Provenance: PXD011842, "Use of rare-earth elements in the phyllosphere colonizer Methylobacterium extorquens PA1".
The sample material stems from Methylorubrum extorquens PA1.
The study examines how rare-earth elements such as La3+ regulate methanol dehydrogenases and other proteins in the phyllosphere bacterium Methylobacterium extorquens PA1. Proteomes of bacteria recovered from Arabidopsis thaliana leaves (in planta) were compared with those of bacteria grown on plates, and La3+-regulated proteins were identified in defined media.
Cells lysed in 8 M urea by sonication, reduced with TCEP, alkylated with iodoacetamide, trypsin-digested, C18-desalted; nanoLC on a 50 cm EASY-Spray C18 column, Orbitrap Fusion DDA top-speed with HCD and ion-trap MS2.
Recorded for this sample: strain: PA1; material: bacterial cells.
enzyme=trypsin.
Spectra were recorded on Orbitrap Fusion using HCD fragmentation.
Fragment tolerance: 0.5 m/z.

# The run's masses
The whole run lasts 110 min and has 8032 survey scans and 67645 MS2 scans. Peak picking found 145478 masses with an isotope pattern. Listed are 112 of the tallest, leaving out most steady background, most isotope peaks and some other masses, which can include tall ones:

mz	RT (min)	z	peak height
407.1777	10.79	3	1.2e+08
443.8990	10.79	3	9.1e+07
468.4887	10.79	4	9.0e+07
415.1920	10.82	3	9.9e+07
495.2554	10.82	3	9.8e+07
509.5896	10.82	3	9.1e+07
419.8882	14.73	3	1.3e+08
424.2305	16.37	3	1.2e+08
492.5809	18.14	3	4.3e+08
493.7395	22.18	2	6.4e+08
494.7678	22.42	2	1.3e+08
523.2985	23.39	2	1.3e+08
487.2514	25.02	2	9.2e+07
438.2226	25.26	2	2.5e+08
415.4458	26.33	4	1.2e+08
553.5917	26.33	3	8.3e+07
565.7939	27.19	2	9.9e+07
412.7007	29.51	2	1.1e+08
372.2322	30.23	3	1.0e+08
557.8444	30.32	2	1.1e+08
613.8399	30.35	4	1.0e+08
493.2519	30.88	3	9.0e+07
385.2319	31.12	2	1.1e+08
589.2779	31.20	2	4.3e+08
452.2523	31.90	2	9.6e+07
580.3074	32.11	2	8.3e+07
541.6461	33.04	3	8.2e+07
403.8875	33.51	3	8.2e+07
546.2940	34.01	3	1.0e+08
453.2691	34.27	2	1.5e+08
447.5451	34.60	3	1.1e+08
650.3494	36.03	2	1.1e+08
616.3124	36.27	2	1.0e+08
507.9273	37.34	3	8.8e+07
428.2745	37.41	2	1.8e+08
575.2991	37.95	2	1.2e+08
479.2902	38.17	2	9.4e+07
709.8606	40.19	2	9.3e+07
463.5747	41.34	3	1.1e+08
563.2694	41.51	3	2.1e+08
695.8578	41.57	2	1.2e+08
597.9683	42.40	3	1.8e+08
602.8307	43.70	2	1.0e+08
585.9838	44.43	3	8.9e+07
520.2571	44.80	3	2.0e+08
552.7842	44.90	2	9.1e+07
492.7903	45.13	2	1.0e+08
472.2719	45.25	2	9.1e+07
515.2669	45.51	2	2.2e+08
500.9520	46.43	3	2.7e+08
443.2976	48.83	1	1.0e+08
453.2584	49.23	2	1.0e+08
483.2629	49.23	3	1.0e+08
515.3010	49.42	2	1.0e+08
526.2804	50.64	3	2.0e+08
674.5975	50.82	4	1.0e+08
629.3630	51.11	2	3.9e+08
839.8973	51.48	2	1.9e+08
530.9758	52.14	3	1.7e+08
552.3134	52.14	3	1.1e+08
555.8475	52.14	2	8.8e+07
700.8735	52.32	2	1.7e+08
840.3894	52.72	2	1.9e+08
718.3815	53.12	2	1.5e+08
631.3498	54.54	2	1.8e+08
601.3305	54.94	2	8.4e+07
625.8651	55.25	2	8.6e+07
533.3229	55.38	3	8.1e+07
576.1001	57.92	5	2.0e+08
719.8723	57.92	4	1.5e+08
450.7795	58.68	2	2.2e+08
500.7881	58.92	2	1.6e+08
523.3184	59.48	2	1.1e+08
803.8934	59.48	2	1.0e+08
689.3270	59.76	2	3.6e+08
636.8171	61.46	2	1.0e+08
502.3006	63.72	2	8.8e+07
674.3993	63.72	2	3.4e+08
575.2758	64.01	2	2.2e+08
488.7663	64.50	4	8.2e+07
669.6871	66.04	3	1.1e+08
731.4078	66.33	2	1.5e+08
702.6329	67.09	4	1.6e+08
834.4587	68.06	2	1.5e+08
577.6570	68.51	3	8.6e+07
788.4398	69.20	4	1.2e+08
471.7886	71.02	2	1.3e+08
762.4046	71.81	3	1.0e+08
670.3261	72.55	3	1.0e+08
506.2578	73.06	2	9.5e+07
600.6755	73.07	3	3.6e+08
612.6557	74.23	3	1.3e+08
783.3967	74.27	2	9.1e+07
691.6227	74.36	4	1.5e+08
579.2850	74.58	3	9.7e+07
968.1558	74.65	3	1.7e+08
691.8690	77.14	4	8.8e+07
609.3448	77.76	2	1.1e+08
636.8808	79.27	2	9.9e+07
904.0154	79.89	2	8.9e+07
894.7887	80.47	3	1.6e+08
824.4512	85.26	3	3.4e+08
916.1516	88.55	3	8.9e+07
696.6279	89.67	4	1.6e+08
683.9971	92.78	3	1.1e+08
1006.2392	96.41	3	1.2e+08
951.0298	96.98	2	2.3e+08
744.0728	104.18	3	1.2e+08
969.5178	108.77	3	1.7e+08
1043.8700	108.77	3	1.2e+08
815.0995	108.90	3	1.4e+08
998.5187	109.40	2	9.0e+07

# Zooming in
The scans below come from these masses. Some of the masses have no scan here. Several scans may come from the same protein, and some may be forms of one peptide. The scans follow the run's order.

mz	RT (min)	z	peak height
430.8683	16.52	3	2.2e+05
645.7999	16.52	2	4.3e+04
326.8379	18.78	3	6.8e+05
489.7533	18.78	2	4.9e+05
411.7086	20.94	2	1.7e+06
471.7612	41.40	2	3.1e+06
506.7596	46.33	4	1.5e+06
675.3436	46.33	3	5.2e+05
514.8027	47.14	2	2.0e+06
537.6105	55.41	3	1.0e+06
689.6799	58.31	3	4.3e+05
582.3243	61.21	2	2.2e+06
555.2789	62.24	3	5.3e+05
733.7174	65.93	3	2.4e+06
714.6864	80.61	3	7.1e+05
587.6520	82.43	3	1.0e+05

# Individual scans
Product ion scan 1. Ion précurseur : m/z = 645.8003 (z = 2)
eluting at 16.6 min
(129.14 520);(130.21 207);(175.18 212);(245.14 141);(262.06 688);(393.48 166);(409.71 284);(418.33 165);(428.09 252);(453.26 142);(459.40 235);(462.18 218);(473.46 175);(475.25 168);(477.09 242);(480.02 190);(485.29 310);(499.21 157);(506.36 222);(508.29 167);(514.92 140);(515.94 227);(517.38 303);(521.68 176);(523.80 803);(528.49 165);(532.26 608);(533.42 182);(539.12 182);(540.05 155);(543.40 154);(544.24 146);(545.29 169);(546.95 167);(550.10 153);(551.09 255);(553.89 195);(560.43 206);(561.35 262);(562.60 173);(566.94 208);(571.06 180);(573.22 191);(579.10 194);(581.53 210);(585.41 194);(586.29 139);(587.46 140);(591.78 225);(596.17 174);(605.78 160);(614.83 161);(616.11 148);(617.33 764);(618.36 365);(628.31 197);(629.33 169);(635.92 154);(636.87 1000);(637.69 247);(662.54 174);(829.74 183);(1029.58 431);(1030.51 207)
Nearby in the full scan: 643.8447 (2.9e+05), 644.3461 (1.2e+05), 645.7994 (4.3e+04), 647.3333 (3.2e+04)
Best candidate: EDLDRAEAESR
Conf.: almost certain, 98%
Protein: M3 family oligoendopeptidase (KEC54_15475, A0AAX3W9E2, Methylorubrum extorquens)
Assigned peaks: y1 175.18; b2 245.14; y2 262.06; y7^2+ 409.71; y4 462.18; y9^2+ 523.80; y10^2+ 581.53; parent-H2O^2+ 636.87; b9 1029.58; b9 isotope 1030.51

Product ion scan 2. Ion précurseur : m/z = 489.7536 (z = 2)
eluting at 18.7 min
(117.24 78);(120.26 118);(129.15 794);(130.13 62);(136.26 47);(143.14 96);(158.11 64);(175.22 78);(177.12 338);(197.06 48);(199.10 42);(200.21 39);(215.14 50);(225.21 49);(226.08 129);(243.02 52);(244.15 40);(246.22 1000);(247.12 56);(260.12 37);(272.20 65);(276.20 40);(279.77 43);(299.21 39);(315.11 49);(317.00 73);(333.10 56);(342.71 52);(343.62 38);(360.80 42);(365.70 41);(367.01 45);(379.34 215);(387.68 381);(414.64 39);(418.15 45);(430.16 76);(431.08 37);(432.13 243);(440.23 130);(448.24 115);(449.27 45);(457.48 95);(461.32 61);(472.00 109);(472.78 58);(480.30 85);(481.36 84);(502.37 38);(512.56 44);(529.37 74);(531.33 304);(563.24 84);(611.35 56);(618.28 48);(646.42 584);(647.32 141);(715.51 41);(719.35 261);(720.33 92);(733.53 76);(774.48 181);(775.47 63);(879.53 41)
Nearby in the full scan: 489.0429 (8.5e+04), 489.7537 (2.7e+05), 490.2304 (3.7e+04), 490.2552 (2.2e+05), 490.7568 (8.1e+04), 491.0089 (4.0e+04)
Best candidate: GFKDVADAR
Conf.: almost certain, 99%
Protein: M3 family oligoendopeptidase (KEC54_15475, A0AAX3W9E2, Methylorubrum extorquens)
Assigned peaks: imm F 120.26; y1-NH3 158.11; y1 175.22; a2 177.12; y2 246.22; y7^2+ 387.68; y4 432.13; b4 448.24; b4 isotope 449.27; y8^2+ 461.32; b5-H2O 529.37; y5 531.33; b6 618.28; y6 646.42; y6 isotope 647.32; b7 733.53; y7 774.48; y7 isotope 775.47

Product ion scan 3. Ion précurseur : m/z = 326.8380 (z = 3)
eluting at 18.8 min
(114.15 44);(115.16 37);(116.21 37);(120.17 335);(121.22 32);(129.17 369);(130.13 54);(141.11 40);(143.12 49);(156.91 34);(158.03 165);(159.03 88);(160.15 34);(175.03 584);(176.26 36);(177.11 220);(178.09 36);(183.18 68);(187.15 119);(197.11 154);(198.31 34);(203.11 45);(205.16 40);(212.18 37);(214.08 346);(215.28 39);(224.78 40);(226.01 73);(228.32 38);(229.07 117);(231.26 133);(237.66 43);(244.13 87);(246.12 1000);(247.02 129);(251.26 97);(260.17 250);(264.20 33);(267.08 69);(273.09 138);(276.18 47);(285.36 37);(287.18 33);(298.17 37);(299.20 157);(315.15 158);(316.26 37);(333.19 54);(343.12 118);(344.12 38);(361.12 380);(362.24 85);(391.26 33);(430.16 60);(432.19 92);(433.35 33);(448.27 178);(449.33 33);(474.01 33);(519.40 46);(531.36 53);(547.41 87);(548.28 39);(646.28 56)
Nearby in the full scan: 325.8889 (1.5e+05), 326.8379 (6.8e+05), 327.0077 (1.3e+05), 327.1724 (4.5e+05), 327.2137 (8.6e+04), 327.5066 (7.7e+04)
The same neutral mass as scan 2, in a different charge state and at about the same time. The peaks in common include that scan's b4, y1, y2, y4 and y6.
Best candidate: GFKDVADAR
Conf.: almost certain, 99%
Protein: M3 family oligoendopeptidase (KEC54_15475, A0AAX3W9E2, Methylorubrum extorquens)
Assigned peaks: imm F 120.17; y1-NH3 158.03; y1 175.03; a2 177.11; b2-H2O 187.15; b2 205.16; y2-NH3 229.07; y2 246.12; b3 333.19; y3-H2O 343.12; y3 361.12; y3 isotope 362.24; y4 432.19; y4 isotope 433.35; b4 448.27; b4 isotope 449.33; b5 547.41; b5 isotope 548.28; y6 646.28

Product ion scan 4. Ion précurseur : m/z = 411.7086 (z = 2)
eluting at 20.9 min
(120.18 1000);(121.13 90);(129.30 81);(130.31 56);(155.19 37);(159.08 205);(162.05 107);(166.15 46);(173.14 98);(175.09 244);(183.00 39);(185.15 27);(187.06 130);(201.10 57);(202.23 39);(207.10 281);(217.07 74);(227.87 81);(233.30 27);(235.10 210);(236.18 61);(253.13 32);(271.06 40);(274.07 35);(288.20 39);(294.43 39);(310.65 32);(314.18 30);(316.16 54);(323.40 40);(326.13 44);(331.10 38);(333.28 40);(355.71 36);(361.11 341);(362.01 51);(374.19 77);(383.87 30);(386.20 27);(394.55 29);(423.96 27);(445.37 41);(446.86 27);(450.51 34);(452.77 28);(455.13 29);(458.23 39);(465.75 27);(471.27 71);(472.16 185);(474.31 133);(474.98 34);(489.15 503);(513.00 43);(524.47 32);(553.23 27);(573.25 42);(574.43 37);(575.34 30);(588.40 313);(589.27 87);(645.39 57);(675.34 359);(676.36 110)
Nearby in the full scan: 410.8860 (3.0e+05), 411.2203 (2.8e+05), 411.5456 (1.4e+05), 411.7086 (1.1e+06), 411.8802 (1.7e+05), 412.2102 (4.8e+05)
Best candidate: FSVQGER
Conf.: almost certain, 98%
Protein: M3 family oligoendopeptidase (KEC54_15475, A0AAX3W9E2, Methylorubrum extorquens)
Assigned peaks: y1 175.09; a2 207.10; b2-H2O 217.07; b2 235.10; b3-H2O 316.16; y3 361.11; y3 isotope 362.01; y4-H2O 471.27; y4-NH3 472.16; y4 489.15; y5 588.40; y5 isotope 589.27; y6 675.34; y6 isotope 676.36

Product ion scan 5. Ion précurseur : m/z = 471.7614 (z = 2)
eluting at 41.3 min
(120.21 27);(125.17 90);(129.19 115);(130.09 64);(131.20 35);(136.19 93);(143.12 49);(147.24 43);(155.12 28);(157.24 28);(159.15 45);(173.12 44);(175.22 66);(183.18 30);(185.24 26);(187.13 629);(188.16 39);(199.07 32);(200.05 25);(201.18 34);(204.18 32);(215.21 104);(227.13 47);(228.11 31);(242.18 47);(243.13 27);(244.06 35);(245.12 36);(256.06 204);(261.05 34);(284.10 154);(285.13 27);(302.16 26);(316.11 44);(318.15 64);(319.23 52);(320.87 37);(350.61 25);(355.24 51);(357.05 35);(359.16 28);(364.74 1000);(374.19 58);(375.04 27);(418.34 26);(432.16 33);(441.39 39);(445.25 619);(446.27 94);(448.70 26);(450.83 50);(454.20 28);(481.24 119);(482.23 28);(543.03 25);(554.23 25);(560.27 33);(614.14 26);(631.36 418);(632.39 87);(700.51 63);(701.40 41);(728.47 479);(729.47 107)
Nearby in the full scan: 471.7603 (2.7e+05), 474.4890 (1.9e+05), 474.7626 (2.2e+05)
Best candidate: TIPWAQAR
Conf.: more likely than not, 80%
Other possibilities: anything else, less likely, 20%
Protein: M3 family oligoendopeptidase (KEC54_15475, A0AAX3W9E2, Methylorubrum extorquens), if the peptide is right
Assigned peaks: imm W 159.15; y1 175.22; a2 187.13; b2 215.21; a3 284.10; y6^2+ 364.74; y3 374.19; y4 445.25; y4 isotope 446.27; y5 631.36; y5 isotope 632.39; y6 728.47; y6 isotope 729.47

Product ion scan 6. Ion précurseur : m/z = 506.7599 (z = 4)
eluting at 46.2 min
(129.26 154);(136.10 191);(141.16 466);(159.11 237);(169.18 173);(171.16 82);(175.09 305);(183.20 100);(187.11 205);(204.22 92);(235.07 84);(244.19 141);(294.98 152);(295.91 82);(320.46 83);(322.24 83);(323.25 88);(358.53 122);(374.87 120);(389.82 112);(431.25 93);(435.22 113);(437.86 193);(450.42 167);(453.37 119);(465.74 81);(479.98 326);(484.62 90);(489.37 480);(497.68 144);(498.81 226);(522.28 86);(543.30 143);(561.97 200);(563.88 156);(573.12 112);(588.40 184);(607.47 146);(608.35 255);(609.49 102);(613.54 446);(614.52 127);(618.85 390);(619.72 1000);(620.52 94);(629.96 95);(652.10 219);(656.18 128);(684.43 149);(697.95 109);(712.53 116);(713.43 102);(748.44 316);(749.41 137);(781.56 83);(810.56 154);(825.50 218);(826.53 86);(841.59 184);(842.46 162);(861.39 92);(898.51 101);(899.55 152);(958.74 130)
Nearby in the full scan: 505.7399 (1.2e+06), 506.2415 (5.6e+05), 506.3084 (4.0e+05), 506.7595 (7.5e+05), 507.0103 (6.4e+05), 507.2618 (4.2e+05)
Best candidate: APPRPVYVEGPIC(+57.02)HFER
Conf.: almost certain, 99%
Protein: Uncharacterized protein (BK022_14285, A0A1S1P697, Methylorubrum extorquens)
Assigned peaks: imm Y 136.10; a2 141.16; b2 169.18; y1 175.09; y5^2+ 374.87; y7^2+ 479.98; y9^2+ 573.12; y4 588.40; y10-H2O^2+ or y15-H2O^3+ 613.54; y15^3+ 619.72; b12-H2O^2+ 629.96; y5 748.44; y5 isotope 749.41; b7 781.56; y6 or b15^2+ 861.39

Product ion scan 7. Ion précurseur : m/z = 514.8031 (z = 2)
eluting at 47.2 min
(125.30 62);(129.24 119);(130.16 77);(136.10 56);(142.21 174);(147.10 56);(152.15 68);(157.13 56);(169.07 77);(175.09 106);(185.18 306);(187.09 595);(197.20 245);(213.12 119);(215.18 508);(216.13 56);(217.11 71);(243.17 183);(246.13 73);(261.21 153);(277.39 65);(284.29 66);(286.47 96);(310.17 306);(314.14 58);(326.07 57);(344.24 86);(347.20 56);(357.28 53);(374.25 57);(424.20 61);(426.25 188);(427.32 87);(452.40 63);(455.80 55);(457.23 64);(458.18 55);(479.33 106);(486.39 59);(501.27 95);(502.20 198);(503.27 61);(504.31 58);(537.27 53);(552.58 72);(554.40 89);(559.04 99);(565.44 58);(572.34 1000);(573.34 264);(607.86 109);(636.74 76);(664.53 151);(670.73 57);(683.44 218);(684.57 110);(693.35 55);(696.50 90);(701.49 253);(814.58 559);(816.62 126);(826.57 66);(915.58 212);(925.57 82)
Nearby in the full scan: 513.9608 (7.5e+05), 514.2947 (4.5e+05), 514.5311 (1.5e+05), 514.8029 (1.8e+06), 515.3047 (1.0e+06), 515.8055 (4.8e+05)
Best candidate: LTLEPTLNK
Conf.: almost certain, 99%
Protein: M3 family oligoendopeptidase (KEC54_15475, A0AAX3W9E2, Methylorubrum extorquens)
Assigned peaks: y1-H2O 129.24; y1 147.10; a2 187.09; b2-H2O 197.20; b2 215.18; y2-H2O 243.17; y2 261.21; b3-H2O 310.17; y3-NH3 357.28; y3 374.25; b5 554.40; y5 572.34; y5 isotope 573.34; y6-H2O 683.44; y6-H2O isotope 684.57; y6 701.49; y7 814.58; y8 915.58

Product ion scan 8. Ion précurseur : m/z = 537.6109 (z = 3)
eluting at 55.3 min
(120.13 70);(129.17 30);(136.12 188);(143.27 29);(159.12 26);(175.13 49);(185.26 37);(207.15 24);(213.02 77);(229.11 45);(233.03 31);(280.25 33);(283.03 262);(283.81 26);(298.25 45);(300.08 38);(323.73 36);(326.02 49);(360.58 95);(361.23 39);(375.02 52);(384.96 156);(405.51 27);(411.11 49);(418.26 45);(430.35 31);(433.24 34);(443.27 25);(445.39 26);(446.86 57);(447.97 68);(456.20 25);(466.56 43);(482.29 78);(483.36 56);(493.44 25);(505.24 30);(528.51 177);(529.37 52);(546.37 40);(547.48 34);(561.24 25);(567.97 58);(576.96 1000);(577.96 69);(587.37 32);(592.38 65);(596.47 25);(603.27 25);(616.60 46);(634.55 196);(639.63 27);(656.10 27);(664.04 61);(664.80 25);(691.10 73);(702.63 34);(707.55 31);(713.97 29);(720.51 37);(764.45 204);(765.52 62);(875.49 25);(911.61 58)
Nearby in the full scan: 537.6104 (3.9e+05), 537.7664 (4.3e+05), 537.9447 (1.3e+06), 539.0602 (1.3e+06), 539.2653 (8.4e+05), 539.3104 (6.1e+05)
Best candidate: ETIDPYGDIYIRR
Conf.: almost certain, 99%
Protein: Uncharacterized protein (BK022_14285, A0A1S1P697, Methylorubrum extorquens)
Assigned peaks: imm Y 136.12; y1 175.13; b6^2+ or y5^2+ 360.58; y9^3+ 384.96; y6^2+ 418.26; y8^2+ 528.51; y9^2+ 576.96; y10^2+ 634.55; y5 720.51

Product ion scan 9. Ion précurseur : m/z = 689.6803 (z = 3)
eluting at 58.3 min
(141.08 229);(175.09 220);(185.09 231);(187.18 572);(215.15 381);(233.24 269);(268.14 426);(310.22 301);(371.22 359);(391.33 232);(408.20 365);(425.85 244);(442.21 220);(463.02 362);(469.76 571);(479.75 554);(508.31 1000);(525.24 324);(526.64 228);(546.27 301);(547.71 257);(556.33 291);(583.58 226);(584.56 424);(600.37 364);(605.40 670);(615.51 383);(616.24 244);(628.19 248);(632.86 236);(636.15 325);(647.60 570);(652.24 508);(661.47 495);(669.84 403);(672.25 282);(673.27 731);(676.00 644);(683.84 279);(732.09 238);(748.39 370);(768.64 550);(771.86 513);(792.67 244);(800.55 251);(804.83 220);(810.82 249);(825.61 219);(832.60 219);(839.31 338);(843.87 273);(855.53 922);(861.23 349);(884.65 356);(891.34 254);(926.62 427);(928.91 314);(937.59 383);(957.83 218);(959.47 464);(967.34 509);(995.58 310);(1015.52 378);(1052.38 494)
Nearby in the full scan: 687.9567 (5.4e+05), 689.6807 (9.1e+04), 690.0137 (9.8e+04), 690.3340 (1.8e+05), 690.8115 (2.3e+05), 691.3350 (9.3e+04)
Best candidate: (+43.01)-APPRPVYVEGPIC(+57.02)HFER
Conf.: more likely than not, 75%
Other possibilities: anything else, less likely, 25%
Protein: Uncharacterized protein (BK022_14285, A0A1S1P697, Methylorubrum extorquens), if the peptide is right
Assigned peaks: y1 175.09; b4^2+ 233.24; y11^3+ 469.76; y8^2+ 508.31; b9^2+ 526.64; b6 661.47; parent-H2O^3+ 683.84; y5 748.39; y6 861.23; y15^2+ 928.91; y8 1015.52

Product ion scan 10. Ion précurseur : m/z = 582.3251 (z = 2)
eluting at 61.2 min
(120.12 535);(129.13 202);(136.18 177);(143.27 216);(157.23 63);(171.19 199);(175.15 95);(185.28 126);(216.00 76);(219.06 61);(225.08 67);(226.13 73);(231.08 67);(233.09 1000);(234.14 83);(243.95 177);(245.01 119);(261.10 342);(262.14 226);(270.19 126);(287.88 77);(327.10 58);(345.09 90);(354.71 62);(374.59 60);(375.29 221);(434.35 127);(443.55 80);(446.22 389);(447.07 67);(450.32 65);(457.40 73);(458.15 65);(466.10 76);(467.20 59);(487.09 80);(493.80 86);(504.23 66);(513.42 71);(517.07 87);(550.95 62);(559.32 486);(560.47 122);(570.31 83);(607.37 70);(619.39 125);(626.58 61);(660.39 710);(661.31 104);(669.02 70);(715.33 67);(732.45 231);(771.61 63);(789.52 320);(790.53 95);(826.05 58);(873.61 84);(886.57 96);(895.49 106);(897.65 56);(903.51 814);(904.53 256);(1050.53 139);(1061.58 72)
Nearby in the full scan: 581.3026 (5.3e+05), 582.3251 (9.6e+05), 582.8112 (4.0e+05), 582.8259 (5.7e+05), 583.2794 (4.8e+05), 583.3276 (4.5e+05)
Best candidate: LFNETIASLR
Conf.: almost certain, 99%
Protein: M3 family oligoendopeptidase (KEC54_15475, A0AAX3W9E2, Methylorubrum extorquens)
Assigned peaks: imm F 120.12; y1-H2O 157.23; y1 175.15; a2 233.09; b2 261.10; y2-H2O 270.19; y3 or b3 375.29; y4 446.22; y4 isotope 447.07; b4-NH3 487.09; b4 504.23; y5 559.32; y5 isotope 560.47; y6 660.39; y6 isotope 661.31; y7 789.52; y7 isotope 790.53; y8 903.51; y8 isotope 904.53; y9 1050.53

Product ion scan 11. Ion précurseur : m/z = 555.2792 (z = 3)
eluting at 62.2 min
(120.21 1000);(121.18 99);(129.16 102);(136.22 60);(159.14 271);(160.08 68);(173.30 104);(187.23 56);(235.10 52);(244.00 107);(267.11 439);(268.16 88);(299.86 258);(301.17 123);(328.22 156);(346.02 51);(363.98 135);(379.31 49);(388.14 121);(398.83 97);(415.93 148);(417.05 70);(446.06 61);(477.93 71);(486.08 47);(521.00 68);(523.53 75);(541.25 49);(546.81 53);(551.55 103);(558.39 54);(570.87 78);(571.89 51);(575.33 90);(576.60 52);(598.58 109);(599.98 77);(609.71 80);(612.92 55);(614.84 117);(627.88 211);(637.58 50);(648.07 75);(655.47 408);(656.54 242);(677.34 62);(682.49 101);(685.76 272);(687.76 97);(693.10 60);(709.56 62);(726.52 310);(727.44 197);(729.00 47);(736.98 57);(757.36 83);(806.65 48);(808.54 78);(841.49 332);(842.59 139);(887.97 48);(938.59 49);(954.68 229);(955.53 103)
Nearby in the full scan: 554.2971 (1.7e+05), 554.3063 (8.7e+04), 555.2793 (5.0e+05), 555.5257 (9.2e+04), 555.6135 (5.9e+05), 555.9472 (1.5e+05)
Best candidate: FFDGGWIDAPTRPGK
Conf.: almost certain, 99%
Protein: M3 family oligoendopeptidase (KEC54_15475, A0AAX3W9E2, Methylorubrum extorquens)
Assigned peaks: imm F 120.21; y1-H2O 129.16; imm W 159.14; y2-NH3 187.23; a2 267.11; y3 301.17; y6^2+ 328.22; y7^2+ 363.98; y9^2+ 477.93; y5 558.39; y10^2+ 570.87; y12^2+ 627.88; y6 655.47; b12^2+ 682.49; y13^2+ 685.76; y7 726.52; y8 841.49; y8 isotope 842.59; b8 938.59; y9 954.68; y9 isotope 955.53

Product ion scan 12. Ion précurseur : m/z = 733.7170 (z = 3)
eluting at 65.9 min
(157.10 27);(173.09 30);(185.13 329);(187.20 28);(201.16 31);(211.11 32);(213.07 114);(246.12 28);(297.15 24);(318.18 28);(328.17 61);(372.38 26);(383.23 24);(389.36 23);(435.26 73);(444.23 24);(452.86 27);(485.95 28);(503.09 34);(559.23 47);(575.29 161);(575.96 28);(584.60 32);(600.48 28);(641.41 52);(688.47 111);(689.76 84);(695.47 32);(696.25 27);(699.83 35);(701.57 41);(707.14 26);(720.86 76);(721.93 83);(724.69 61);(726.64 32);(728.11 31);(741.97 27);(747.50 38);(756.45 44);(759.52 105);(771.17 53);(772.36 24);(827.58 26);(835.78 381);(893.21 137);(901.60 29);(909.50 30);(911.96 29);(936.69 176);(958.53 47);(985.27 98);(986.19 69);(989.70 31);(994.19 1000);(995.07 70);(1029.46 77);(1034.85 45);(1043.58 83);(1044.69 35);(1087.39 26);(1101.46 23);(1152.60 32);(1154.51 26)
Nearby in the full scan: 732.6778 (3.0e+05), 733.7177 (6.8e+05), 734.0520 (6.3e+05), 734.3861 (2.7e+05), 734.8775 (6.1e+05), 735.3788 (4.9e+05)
Best candidate: LVDSDGAVRQEAAQALGETLR
Conf.: almost certain, 99%
Protein: M3 family oligoendopeptidase (KEC54_15475, A0AAX3W9E2, Methylorubrum extorquens)
Assigned peaks: y1-H2O 157.10; a2 185.13; b2 213.07; b3 328.17; y3 389.36; y5 575.29; y6 688.47; b14^2+ 720.86; y13^2+ 721.93; b15^2+ 756.45; y7 759.52; y16^2+ 835.78; y17^2+ 893.21; y18^2+ 936.69; y9 958.53; y19-H2O^2+ 985.27; y19^2+ 994.19; y10 1029.46; y20^2+ 1043.58; b11-H2O 1152.60

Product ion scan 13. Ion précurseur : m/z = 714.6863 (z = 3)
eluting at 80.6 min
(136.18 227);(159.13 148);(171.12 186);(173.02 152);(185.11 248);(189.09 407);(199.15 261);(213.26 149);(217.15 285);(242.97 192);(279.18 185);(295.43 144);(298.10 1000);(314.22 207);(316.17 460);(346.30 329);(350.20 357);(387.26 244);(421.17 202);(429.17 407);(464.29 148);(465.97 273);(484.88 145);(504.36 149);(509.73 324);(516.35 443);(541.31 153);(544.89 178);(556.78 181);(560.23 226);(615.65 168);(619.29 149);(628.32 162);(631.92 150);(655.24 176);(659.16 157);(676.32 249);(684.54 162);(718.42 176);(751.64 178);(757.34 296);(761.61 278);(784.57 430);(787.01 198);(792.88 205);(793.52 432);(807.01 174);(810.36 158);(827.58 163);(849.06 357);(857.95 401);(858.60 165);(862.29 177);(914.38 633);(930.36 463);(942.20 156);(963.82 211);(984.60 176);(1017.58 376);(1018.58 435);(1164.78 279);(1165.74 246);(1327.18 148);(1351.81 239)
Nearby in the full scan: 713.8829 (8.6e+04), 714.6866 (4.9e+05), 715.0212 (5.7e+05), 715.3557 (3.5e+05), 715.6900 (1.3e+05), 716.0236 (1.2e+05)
Best candidate: DTVLEAYDAFSPDMAGIAKK
Conf.: almost certain, 99%
Protein: M3 family oligoendopeptidase (KEC54_15475, A0AAX3W9E2, Methylorubrum extorquens)
Assigned peaks: imm Y 136.18; a2 189.09; b2-H2O 199.15; b2 217.15; b3-H2O 298.10; b3 316.17; y3 346.30; b4 429.17; y9^2+ 465.97; y10^2+ 509.73; y5 516.35; b12^2+ 655.24; y13^2+ or y19^3+ 676.32; y7 718.42; y14^2+ 757.34; y15^2+ 792.88; y17^2+ 914.38; y9 930.36; y18^2+ 963.82; y10 1017.58; y11 1164.78; y11 isotope 1165.74

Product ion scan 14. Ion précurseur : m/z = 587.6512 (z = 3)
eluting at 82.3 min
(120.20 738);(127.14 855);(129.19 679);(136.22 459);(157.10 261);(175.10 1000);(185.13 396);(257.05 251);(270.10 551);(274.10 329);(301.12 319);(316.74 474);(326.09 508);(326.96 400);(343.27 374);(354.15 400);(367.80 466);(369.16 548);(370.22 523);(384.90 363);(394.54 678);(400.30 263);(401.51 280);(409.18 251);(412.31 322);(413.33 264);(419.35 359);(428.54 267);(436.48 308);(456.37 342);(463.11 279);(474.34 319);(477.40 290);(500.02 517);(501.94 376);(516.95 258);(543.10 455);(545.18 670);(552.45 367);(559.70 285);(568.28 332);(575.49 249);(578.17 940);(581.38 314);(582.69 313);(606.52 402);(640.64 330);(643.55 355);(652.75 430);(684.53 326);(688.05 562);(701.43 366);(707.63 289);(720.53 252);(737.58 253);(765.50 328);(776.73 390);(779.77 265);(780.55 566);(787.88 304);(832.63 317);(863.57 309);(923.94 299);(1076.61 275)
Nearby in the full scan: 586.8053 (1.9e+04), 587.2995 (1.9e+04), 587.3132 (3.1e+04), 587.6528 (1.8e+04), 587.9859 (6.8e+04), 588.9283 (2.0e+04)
Best candidate: AMLAAKVEDMINTVVR
Conf.: almost certain, 99%
Protein: M3 family oligoendopeptidase (KEC54_15475, A0AAX3W9E2, Methylorubrum extorquens)
Assigned peaks: y1-H2O 157.10; y1 or a2 175.10; y2-NH3 257.05; y2 274.10; b7^2+ 343.27; y4 474.34; y11^2+ 652.75; y12^2+ 688.05; y6 701.43; y14^2+ 779.77; y7 832.63; y9 1076.61

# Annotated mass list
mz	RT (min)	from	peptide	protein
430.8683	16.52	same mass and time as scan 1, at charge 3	EDLDRAEAESR	M3 family oligoendopeptidase (A0AAX3W9E2)
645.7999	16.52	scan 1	EDLDRAEAESR	M3 family oligoendopeptidase (A0AAX3W9E2)
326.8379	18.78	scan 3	GFKDVADAR	M3 family oligoendopeptidase (A0AAX3W9E2)
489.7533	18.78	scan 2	GFKDVADAR	M3 family oligoendopeptidase (A0AAX3W9E2)
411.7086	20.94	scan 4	FSVQGER	M3 family oligoendopeptidase (A0AAX3W9E2)
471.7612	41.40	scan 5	TIPWAQAR (uncertain)	M3 family oligoendopeptidase (A0AAX3W9E2), if the peptide is right
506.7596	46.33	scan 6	APPRPVYVEGPIC(+57.02)HFER	Uncharacterized protein (A0A1S1P697)
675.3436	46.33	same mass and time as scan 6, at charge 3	APPRPVYVEGPIC(+57.02)HFER	Uncharacterized protein (A0A1S1P697)
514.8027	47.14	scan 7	LTLEPTLNK	M3 family oligoendopeptidase (A0AAX3W9E2)
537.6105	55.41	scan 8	ETIDPYGDIYIRR	Uncharacterized protein (A0A1S1P697)
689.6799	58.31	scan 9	(+43.01)-APPRPVYVEGPIC(+57.02)HFER (uncertain)	Uncharacterized protein (A0A1S1P697), if the peptide is right
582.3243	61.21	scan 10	LFNETIASLR	M3 family oligoendopeptidase (A0AAX3W9E2)
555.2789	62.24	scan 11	FFDGGWIDAPTRPGK	M3 family oligoendopeptidase (A0AAX3W9E2)
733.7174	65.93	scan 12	LVDSDGAVRQEAAQALGETLR	M3 family oligoendopeptidase (A0AAX3W9E2)
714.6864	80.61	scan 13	DTVLEAYDAFSPDMAGIAKK	M3 family oligoendopeptidase (A0AAX3W9E2)
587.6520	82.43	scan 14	AMLAAKVEDMINTVVR	M3 family oligoendopeptidase (A0AAX3W9E2)

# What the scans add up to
- Scans 1, 2, 3, 4, 7, 10, 11, 12, 13 and 14: 9 peptides of M3 family oligoendopeptidase (KEC54_15475, A0AAX3W9E2, Methylorubrum extorquens). These scans cover residues 55-65, 204-250, 275-283, 349-383 and 469-484 of its 625 residues. Scan 5 may belong here too.
- Scans 6 and 8: 2 peptides of Uncharacterized protein (BK022_14285, A0A1S1P697, Methylorubrum extorquens). These scans cover residues 64-80 and 82-94 of its 99 residues. Scan 9 may belong here too.